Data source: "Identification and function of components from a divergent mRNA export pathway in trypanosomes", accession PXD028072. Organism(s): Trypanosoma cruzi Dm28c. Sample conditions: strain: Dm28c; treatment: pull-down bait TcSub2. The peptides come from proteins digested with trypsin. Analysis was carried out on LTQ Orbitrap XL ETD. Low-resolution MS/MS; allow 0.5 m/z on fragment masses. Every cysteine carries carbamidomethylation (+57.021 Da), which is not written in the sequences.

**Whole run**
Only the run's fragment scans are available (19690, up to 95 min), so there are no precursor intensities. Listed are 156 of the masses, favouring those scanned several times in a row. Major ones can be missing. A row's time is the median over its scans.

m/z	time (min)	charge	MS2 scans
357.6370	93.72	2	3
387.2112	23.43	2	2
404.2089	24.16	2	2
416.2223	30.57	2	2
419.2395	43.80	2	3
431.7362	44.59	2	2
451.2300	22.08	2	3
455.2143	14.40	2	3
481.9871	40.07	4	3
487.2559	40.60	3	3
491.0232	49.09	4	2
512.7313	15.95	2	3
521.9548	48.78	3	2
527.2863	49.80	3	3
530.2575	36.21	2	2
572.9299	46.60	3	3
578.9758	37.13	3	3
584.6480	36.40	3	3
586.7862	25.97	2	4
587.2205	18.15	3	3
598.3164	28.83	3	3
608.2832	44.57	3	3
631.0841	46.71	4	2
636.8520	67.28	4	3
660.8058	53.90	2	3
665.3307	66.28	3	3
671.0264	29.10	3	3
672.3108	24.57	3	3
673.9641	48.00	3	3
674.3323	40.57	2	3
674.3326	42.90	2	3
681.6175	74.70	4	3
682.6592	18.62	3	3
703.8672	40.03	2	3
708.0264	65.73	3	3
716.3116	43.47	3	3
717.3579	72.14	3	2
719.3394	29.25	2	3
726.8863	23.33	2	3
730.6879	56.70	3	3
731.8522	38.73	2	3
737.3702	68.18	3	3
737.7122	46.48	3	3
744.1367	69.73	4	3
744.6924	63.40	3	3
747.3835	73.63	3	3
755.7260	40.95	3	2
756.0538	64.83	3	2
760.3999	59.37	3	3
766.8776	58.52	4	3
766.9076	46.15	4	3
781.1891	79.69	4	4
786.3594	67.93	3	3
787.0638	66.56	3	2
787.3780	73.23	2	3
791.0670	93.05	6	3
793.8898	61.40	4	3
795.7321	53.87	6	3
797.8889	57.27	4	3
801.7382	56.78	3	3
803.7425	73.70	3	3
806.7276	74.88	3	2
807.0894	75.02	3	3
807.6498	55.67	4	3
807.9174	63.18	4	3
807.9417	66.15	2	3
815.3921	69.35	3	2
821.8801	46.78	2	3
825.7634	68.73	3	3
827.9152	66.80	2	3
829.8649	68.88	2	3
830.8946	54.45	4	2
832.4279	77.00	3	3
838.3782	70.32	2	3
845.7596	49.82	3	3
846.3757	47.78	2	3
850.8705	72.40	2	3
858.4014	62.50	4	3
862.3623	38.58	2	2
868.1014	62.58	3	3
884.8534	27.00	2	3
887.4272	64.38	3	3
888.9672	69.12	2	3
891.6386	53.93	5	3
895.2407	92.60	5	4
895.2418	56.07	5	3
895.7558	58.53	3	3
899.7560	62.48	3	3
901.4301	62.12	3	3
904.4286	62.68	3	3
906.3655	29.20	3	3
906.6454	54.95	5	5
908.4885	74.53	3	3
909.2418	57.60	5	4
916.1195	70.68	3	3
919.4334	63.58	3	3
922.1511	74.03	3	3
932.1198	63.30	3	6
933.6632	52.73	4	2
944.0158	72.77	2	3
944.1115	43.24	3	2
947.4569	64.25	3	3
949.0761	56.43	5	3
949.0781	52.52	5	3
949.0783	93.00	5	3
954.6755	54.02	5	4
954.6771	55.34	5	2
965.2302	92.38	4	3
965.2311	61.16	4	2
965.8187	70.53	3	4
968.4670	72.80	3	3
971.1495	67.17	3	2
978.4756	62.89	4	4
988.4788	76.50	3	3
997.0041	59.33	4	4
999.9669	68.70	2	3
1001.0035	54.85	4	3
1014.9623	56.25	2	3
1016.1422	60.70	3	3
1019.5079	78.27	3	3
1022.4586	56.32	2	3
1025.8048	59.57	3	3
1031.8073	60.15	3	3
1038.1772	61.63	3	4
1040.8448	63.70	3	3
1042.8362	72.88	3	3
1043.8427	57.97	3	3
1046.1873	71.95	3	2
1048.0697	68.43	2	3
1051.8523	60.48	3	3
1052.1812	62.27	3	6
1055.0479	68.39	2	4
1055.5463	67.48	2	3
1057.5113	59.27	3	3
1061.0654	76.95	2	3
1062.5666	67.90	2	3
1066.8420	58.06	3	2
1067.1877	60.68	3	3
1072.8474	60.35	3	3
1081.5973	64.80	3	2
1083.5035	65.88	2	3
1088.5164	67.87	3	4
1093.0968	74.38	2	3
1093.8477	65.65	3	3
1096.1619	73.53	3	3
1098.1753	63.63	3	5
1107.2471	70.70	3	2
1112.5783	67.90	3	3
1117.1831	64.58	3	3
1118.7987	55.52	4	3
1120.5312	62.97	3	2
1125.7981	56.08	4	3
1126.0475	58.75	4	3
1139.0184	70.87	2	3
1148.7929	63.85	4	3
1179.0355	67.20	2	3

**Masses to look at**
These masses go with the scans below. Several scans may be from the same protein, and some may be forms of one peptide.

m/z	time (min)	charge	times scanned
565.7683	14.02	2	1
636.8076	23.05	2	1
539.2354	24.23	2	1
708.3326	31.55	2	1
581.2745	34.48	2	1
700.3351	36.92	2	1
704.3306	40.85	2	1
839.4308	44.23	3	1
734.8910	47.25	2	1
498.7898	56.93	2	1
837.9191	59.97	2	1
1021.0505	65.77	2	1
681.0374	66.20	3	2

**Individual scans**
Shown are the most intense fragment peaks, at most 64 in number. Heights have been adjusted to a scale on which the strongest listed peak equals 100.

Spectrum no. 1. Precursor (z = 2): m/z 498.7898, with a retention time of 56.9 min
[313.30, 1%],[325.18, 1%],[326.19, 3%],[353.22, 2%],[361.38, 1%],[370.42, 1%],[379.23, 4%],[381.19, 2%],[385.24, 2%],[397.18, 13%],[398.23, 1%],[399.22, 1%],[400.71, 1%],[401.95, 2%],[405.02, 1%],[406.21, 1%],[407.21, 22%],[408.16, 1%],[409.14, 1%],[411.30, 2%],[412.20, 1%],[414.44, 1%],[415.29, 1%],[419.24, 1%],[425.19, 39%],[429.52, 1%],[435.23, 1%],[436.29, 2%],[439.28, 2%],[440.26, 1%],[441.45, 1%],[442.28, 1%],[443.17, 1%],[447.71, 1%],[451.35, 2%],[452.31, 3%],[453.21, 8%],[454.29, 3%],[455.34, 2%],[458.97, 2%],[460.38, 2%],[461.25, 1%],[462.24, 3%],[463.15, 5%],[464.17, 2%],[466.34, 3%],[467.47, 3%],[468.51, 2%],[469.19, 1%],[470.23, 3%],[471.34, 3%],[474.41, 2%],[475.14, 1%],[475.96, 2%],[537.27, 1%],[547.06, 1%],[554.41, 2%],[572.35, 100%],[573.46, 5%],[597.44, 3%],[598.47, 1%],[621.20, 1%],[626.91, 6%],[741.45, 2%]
Candidate: unidentified

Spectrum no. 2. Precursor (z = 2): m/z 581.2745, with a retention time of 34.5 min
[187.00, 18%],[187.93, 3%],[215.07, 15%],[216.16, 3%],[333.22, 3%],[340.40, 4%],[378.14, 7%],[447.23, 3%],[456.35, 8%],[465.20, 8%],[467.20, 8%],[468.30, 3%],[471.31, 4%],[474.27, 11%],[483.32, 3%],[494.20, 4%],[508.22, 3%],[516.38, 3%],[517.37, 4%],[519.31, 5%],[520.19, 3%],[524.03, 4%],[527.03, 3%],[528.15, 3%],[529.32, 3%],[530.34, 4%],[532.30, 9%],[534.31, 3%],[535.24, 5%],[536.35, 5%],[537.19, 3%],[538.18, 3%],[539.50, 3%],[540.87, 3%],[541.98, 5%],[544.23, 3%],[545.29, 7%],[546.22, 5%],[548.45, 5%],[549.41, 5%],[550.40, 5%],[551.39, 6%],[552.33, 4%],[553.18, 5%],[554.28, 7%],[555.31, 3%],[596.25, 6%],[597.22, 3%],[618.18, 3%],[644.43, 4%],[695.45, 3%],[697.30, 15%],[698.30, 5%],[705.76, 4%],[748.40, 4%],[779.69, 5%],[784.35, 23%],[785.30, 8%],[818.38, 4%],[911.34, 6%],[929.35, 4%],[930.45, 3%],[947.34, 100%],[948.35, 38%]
Candidate: TIYSTEYER
Confidence: confident, 99%
Fragment assignments:
187.00,a(2)
215.07,b(2)
378.14,b(3)
447.23,b(4)-H2O
465.20,b(4)
467.20,y(3)
468.30,y(3) M+1
474.27,y(7)^2
596.25,y(4)
597.22,y(4) M+1
695.45,b(6)
697.30,y(5)
698.30,y(5) M+1
784.35,y(6)
785.30,y(6) M+1
929.35,y(7)-H2O
947.34,y(7)
948.35,y(7) M+1

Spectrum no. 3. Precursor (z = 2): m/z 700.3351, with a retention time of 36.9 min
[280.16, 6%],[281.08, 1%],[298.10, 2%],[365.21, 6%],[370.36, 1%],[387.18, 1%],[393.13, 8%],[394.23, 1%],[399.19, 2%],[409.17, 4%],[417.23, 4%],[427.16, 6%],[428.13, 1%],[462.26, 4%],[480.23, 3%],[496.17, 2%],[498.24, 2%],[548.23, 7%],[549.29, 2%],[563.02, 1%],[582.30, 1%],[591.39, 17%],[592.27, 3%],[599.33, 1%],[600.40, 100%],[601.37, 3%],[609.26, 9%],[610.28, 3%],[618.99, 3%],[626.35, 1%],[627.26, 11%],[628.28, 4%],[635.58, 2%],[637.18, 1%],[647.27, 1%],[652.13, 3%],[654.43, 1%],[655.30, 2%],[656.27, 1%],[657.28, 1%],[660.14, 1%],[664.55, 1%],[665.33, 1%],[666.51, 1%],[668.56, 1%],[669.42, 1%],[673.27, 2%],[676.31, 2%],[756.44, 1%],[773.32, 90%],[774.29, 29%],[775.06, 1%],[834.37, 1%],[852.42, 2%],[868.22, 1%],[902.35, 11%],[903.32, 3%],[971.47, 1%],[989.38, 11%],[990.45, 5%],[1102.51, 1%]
Candidate: EAPLSEPGAMQNR
Confidence: confident, 99%
Fragment assignments:
280.16,b(3)-H2O
298.10,b(3)
393.13,b(4)-H2O
394.23,b(4)-H2O M+1
417.23,y(3)
480.23,b(5)-H2O
498.24,b(5)
548.23,y(4)
549.29,y(4) M+1
591.39,y(11)-H2O^2
600.40,y(11)^2
609.26,b(6)-H2O
627.26,b(6)
628.28,b(6) M+1
676.31,y(6)
773.32,y(7)
774.29,y(7) M+1
902.35,y(8)
903.32,y(8) M+1
989.38,y(9)
990.45,y(9) M+1

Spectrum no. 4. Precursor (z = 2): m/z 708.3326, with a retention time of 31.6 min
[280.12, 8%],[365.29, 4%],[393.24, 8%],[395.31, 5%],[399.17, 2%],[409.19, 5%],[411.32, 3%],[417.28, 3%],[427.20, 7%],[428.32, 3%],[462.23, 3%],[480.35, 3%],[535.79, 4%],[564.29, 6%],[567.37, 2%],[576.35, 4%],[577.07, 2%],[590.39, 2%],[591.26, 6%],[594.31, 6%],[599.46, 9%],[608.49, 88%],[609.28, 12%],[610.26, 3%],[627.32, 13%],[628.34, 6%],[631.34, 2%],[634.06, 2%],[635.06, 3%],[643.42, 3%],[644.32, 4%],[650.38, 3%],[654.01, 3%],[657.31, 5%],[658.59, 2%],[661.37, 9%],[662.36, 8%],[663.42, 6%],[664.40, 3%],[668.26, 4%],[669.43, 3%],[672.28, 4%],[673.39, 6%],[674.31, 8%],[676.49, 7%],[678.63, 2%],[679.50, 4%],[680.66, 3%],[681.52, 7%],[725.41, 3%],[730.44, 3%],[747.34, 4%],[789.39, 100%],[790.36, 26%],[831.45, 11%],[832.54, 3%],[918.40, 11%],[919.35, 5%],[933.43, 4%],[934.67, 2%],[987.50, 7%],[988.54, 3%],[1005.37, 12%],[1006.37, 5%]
Relative to scan 3, the neutral mass is about 15.99 Da heavier. Recurring here: scan 3's b(6) and y(3). Moved by the same mass, divided by the ion's charge: that scan's y(4) to 564.29, y(7) to 789.39, y(8) to 918.40, y(9) to 1005.37, y(11)^2 to 608.49.
Candidate: EAPLSEPGAM[+15.9949]QNR
Confidence: confident, 99%
Fragment assignments:
280.12,b(3)-H2O
393.24,b(4)-H2O
411.32,b(4)
417.28,y(3)
480.35,b(5)-H2O
564.29,y(4)
599.46,y(11)-H2O^2
608.49,y(11)^2
627.32,b(6)
628.34,b(6) M+1
789.39,y(7)
790.36,y(7) M+1
918.40,y(8)
919.35,y(8) M+1
987.50,y(9)-H2O
988.54,y(9)-H2O M+1
1005.37,y(9)
1006.37,y(9) M+1

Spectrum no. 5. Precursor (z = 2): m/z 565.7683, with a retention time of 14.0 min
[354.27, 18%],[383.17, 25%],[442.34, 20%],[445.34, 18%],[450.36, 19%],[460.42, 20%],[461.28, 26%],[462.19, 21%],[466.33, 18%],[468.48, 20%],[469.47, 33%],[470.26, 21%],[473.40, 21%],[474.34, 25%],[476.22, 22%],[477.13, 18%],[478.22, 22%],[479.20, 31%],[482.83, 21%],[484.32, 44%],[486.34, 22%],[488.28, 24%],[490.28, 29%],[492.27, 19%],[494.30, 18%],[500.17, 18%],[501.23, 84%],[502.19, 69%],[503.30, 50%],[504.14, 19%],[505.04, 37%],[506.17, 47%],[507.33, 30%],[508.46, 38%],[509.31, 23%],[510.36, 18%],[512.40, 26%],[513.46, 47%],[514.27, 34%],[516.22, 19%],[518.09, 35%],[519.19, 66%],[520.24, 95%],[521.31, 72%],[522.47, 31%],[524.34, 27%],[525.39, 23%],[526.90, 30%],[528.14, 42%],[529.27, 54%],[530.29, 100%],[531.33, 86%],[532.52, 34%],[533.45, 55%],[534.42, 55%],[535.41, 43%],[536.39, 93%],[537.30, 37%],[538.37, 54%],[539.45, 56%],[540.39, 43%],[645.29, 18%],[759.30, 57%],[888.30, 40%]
Candidate: NKENNGGGQGR
Confidence: confident, 99%
Fragment assignments:
354.27,b(3)-H2O
474.34,y(5)
486.34,b(4)
645.29,y(7)
759.30,y(8)
888.30,y(9)

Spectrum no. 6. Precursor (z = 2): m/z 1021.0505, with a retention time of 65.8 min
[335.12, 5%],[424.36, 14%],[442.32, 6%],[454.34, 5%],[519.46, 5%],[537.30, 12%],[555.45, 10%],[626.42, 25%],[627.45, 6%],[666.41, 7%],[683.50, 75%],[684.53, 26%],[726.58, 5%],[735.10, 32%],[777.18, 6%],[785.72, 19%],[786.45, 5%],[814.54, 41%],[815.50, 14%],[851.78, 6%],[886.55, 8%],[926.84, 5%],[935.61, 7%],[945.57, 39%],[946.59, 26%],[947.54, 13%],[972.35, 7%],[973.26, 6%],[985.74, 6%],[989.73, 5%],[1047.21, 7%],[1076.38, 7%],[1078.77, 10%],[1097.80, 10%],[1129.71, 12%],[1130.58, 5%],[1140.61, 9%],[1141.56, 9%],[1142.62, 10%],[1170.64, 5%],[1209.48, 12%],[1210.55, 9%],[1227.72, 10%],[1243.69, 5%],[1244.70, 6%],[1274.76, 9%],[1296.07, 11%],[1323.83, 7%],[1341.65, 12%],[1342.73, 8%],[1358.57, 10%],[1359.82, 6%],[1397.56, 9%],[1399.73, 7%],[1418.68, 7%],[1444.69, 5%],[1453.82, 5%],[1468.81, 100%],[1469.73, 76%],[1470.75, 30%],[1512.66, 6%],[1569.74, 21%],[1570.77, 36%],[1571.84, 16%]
Candidate: TALSVTPQNIAMMGPLLQR
Confidence: confident, 99%
Fragment assignments:
454.34,b(5)-H2O
555.45,b(6)-H2O
626.42,y(5)
627.45,y(5) M+1
666.41,y(6)-NH3
683.50,y(6)
684.53,y(6) M+1
735.10,y(13)^2
785.72,y(14)^2
814.54,y(7)
815.50,y(7) M+1
945.57,y(8)
946.59,y(8) M+1
1078.77,b(11)-H2O
1129.71,y(10)
1130.58,y(10) M+1
1227.72,b(12)
1243.69,y(11)
1341.65,b(13)-NH3
1342.73,b(13)-NH3 M+1
1468.81,y(13)
1469.73,y(13) M+1
1512.66,b(15)
1569.74,y(14)

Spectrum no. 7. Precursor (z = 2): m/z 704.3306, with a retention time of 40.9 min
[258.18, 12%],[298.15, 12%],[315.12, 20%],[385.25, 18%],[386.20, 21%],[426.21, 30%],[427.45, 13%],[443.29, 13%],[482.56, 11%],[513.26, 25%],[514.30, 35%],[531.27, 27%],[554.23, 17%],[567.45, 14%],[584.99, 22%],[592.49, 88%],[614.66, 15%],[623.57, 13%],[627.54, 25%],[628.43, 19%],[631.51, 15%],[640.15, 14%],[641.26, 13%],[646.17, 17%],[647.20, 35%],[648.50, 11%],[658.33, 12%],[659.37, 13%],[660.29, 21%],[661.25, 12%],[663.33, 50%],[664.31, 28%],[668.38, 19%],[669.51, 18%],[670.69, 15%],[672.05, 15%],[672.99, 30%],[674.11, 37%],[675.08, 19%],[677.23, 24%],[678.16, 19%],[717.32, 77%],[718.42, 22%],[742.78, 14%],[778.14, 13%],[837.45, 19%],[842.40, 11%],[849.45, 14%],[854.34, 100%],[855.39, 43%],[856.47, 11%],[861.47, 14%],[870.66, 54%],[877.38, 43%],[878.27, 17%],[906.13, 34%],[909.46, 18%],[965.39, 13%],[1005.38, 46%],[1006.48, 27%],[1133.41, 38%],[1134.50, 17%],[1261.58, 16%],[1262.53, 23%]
Candidate: [-17.0265]-QQWQHWQQQK
Confidence: confident, 99%
Fragment assignments:
385.25,y(3)-H2O
386.20,y(3)-NH3
426.21,b(3)
513.26,y(4)-H2O
531.27,y(4)
554.23,b(4)
584.99,y(8)^2
717.32,y(5)
718.42,y(5) M+1
854.34,y(6)
855.39,y(6) M+1
877.38,b(6)
878.27,b(6) M+1
965.39,y(7)-NH3
1005.38,b(7)
1006.48,b(7) M+1
1133.41,b(8)
1134.50,b(8) M+1
1261.58,b(9)

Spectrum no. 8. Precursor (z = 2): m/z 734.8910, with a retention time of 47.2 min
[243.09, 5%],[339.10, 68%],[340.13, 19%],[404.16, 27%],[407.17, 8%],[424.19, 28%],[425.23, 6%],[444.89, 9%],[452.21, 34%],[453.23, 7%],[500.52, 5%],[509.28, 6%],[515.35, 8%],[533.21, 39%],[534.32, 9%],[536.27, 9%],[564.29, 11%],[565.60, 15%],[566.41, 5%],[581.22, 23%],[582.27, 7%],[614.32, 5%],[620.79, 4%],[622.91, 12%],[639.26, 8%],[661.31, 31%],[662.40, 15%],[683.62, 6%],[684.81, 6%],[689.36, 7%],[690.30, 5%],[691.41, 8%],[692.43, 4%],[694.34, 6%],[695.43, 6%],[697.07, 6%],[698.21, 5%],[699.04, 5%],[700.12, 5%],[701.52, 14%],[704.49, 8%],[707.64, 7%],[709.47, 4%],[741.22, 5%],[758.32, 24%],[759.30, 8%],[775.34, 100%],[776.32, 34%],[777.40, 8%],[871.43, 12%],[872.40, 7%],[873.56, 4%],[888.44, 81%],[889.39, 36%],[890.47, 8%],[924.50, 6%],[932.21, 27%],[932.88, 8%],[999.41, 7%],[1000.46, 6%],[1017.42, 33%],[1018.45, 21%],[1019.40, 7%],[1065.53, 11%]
Candidate: [-17.0265]-QLNLEINKETQR
Confidence: confident, 99%
Fragment assignments:
339.10,b(3)
404.16,y(3)
424.19,a(4)
444.89,y(7)^2
452.21,b(4)
453.23,b(4) M+1
509.28,y(8)^2
533.21,y(4)
534.32,y(4) M+1
564.29,b(5)-NH3
581.22,b(5)
582.27,b(5) M+1
622.91,y(10)^2
661.31,y(5)
662.40,y(5) M+1
694.34,b(6)
758.32,y(6)-NH3
759.30,y(6)-NH3 M+1
775.34,y(6)
776.32,y(6) M+1
871.43,y(7)-NH3
872.40,y(7)-NH3 M+1
888.44,y(7)
889.39,y(7) M+1
999.41,y(8)-H2O
1017.42,y(8)
1018.45,y(8) M+1
1065.53,b(9)

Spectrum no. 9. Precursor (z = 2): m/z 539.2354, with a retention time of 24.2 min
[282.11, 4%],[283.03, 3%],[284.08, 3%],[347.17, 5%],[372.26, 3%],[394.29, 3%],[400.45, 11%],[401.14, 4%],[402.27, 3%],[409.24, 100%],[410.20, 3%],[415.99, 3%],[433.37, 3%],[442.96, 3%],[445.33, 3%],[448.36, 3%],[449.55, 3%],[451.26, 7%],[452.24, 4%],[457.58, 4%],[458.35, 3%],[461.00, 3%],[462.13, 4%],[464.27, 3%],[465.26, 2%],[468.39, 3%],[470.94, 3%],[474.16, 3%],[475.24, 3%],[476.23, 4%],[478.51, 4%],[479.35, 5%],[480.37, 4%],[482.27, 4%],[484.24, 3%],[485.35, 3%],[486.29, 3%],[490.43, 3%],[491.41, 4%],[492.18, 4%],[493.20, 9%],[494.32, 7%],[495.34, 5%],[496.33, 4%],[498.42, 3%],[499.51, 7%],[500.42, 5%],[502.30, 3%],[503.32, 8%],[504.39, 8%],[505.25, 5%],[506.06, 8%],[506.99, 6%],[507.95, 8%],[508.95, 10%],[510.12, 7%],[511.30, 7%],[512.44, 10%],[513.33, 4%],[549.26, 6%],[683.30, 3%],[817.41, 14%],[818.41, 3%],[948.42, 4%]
Candidate: EMPGNSDTAR
Confidence: likely, 75%
Fragment assignments:
347.17,y(3)
400.45,y(8)-H2O^2
409.24,y(8)^2
462.13,y(4)
549.26,y(5)
817.41,y(8)
818.41,y(8) M+1
948.42,y(9)

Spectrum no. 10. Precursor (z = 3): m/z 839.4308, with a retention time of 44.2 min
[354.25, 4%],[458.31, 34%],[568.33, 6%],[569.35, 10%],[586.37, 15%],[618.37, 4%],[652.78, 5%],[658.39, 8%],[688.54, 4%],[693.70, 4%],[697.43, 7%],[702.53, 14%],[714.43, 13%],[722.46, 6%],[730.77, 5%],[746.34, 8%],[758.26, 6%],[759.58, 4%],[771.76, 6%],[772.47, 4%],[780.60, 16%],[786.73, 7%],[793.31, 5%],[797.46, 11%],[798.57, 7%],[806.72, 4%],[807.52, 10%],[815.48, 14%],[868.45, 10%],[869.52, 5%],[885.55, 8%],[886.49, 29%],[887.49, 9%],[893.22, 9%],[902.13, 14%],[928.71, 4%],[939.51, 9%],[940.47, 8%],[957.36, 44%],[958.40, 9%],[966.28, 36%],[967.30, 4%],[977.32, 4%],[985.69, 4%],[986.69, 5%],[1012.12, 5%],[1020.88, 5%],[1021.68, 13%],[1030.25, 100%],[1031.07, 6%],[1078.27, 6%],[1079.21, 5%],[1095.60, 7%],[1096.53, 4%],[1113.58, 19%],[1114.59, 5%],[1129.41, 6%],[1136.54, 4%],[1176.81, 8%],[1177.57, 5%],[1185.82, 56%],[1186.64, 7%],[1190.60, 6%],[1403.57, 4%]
Candidate: YDNPQKPLYANVGVAATQQPDVK
Confidence: confident, 99%
Fragment assignments:
458.31,y(4)
568.33,y(5)-H2O
569.35,y(5)-NH3
586.37,y(5)
618.37,b(5)
652.78,b(11)^2
697.43,y(6)-NH3
702.53,b(12)^2
714.43,y(6)
746.34,b(6)
780.60,b(14)^2
797.46,y(7)-H2O
815.48,y(7)
868.45,y(8)-H2O
886.49,y(8)
887.49,y(8) M+1
893.22,b(17)-H2O^2
902.13,b(17)^2
939.51,b(8)-NH3 or y(9)-H2O
957.36,y(9) or b(18)-H2O^2
966.28,b(18)^2
1030.25,b(19)^2
1095.60,y(11)-H2O
1096.53,y(11)-H2O M+1
1113.58,y(11)
1114.59,y(11) M+1
1185.82,b(22)^2
1190.60,b(10)

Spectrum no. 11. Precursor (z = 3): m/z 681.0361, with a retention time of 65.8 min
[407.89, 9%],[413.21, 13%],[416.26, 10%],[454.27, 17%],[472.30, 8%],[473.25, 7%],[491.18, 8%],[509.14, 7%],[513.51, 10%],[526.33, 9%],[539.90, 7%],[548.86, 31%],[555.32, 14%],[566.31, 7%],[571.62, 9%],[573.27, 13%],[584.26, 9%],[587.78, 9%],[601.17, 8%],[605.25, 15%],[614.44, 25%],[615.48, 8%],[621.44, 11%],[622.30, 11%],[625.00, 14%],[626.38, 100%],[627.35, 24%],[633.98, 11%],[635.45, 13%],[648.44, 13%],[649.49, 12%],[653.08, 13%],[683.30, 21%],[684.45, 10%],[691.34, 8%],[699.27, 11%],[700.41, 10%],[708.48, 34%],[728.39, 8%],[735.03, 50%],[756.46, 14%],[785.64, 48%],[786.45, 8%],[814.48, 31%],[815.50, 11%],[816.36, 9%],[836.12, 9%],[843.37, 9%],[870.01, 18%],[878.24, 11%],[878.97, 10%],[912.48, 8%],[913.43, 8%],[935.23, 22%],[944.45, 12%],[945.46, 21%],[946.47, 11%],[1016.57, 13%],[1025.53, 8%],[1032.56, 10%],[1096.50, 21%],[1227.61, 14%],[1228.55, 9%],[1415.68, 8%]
Same neutral mass as scan 6, at another charge and at about the same time. Recurring here: scan 6's b(12), y(5), y(6), y(7), y(8), y(13)^2 and y(14)^2.
Candidate: TALSVTPQNIAMMGPLLQR
Confidence: confident, 99%
Fragment assignments:
407.89,y(7)^2
416.26,y(3)
454.27,b(5)-H2O
472.30,b(5)
509.14,y(9)^2
513.51,b(10)^2
539.90,b(11)-H2O^2
548.86,b(11)^2
555.32,b(6)-H2O
573.27,b(6)
605.25,b(12)-H2O^2
614.44,b(12)^2
626.38,y(5)
627.35,y(5) M+1
683.30,y(6)
684.45,y(6) M+1
699.27,b(14)-H2O^2
708.48,b(14)^2
735.03,y(13)^2
785.64,y(14)^2
814.48,y(7)
815.50,y(7) M+1
912.48,b(9)
935.23,y(17)^2
945.46,y(8)
946.47,y(8) M+1
1016.57,y(9)
1025.53,b(10)
1096.50,b(11)
1227.61,b(12)
1228.55,b(12) M+1
1415.68,b(14)

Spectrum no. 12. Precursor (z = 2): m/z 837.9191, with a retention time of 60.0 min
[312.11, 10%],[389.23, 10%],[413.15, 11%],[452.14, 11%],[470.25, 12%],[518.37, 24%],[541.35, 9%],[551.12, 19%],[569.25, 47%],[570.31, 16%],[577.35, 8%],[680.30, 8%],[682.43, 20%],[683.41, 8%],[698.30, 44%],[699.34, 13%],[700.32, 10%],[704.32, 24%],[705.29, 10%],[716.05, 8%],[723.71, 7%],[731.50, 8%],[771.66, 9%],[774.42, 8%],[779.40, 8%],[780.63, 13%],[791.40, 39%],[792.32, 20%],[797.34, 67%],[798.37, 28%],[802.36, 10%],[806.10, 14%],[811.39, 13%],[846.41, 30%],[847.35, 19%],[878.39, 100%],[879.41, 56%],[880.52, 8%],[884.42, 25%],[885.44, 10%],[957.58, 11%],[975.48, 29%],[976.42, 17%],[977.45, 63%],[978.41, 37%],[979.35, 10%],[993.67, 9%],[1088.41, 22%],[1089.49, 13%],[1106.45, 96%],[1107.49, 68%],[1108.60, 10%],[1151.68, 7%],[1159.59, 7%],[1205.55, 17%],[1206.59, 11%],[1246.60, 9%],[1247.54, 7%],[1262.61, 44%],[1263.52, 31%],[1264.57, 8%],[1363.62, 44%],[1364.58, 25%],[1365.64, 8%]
Candidate: DPVTGVEVSSWELTR
Confidence: confident, 99%
Fragment assignments:
312.11,b(3)
389.23,y(3)
413.15,b(4)
452.14,b(5)-H2O
470.25,b(5)
518.37,y(4)
541.35,a(6)
569.25,b(6)
570.31,b(6) M+1
680.30,b(7)-H2O
682.43,y(12)^2
698.30,b(7)
699.34,b(7) M+1
704.32,y(5)
705.29,y(5) M+1
774.42,y(6)-NH3
779.40,b(8)-H2O
780.63,y(14)^2
791.40,y(6)
792.32,y(6) M+1
797.34,b(8)
798.37,b(8) M+1
878.39,y(7)
879.41,y(7) M+1
884.42,b(9)
885.44,b(9) M+1
977.45,y(8)
978.41,y(8) M+1
1106.45,y(9)
1107.49,y(9) M+1
1205.55,y(10)
1206.59,y(10) M+1
1262.61,y(11)
1263.52,y(11) M+1
1363.62,y(12)
1364.58,y(12) M+1

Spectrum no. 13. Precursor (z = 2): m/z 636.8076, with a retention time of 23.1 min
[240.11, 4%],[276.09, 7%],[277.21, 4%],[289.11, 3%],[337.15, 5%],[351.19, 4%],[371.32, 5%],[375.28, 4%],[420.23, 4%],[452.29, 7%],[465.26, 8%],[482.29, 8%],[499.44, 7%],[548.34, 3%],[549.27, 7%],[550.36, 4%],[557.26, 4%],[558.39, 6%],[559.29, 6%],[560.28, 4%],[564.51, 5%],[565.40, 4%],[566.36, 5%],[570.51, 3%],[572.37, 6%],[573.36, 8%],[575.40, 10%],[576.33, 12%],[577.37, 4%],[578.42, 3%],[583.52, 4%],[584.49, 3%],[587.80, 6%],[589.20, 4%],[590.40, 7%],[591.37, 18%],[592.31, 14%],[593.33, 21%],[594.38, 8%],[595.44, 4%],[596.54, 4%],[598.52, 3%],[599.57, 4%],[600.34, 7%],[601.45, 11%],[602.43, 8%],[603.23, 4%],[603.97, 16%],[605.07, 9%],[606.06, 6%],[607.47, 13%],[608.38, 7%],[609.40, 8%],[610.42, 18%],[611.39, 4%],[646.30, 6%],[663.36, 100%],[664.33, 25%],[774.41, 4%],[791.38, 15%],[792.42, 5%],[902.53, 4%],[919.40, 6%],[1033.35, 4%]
Candidate: [-17.0265]-QKNQQPNYNR
Confidence: confident, 99%
Fragment assignments:
240.11,b(2)
289.11,y(2)
337.15,b(3)-NH3
452.29,y(3)
465.26,b(4)-NH3
482.29,b(4)
548.34,y(4)-H2O
549.27,y(4)-NH3
566.36,y(4)
593.33,b(5)-NH3
594.38,b(5)-NH3 M+1
610.42,b(5)
611.39,b(5) M+1
646.30,y(5)-NH3
663.36,y(5)
664.33,y(5) M+1
774.41,y(6)-NH3
791.38,y(6)
792.42,y(6) M+1
902.53,y(7)-NH3
919.40,y(7)

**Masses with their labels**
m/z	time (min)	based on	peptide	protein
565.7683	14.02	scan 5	NKENNGGGQGR	Uncharacterized protein (V5BF96)
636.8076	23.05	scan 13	[-17.0265]-QKNQQPNYNR	Uncharacterized protein (V5BF96)
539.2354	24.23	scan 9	EMPGNSDTAR (uncertain)	Uncharacterized protein (V5BF96), if the peptide is right
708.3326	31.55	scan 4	EAPLSEPGAM[+15.9949]QNR	Uncharacterized protein (V5BF96)
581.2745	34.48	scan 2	TIYSTEYER	Uncharacterized protein (V5BF96)
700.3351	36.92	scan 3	EAPLSEPGAMQNR	Uncharacterized protein (V5BF96)
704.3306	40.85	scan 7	[-17.0265]-QQWQHWQQQK	Uncharacterized protein (V5BF96)
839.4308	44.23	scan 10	YDNPQKPLYANVGVAATQQPDVK	Uncharacterized protein (V5BF96)
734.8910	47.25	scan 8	[-17.0265]-QLNLEINKETQR	Uncharacterized protein (V5BF96)
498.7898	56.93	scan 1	not assigned	-
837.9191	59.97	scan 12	DPVTGVEVSSWELTR	Uncharacterized protein (V5BF96)
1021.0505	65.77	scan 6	TALSVTPQNIAMMGPLLQR	Uncharacterized protein (V5BF96)
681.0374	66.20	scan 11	TALSVTPQNIAMMGPLLQR	Uncharacterized protein (V5BF96)

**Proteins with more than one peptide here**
- Scans 2, 3, 4, 5, 6, 7, 8, 10, 11, 12 and 13: 9 peptides of Uncharacterized protein (TCDM_04906, V5BF96). These scans cover residues 387-405, 421-443, 452-462, 539-583, 592-600 and 607-621 of its 623 residues. Scan 9 may belong here too.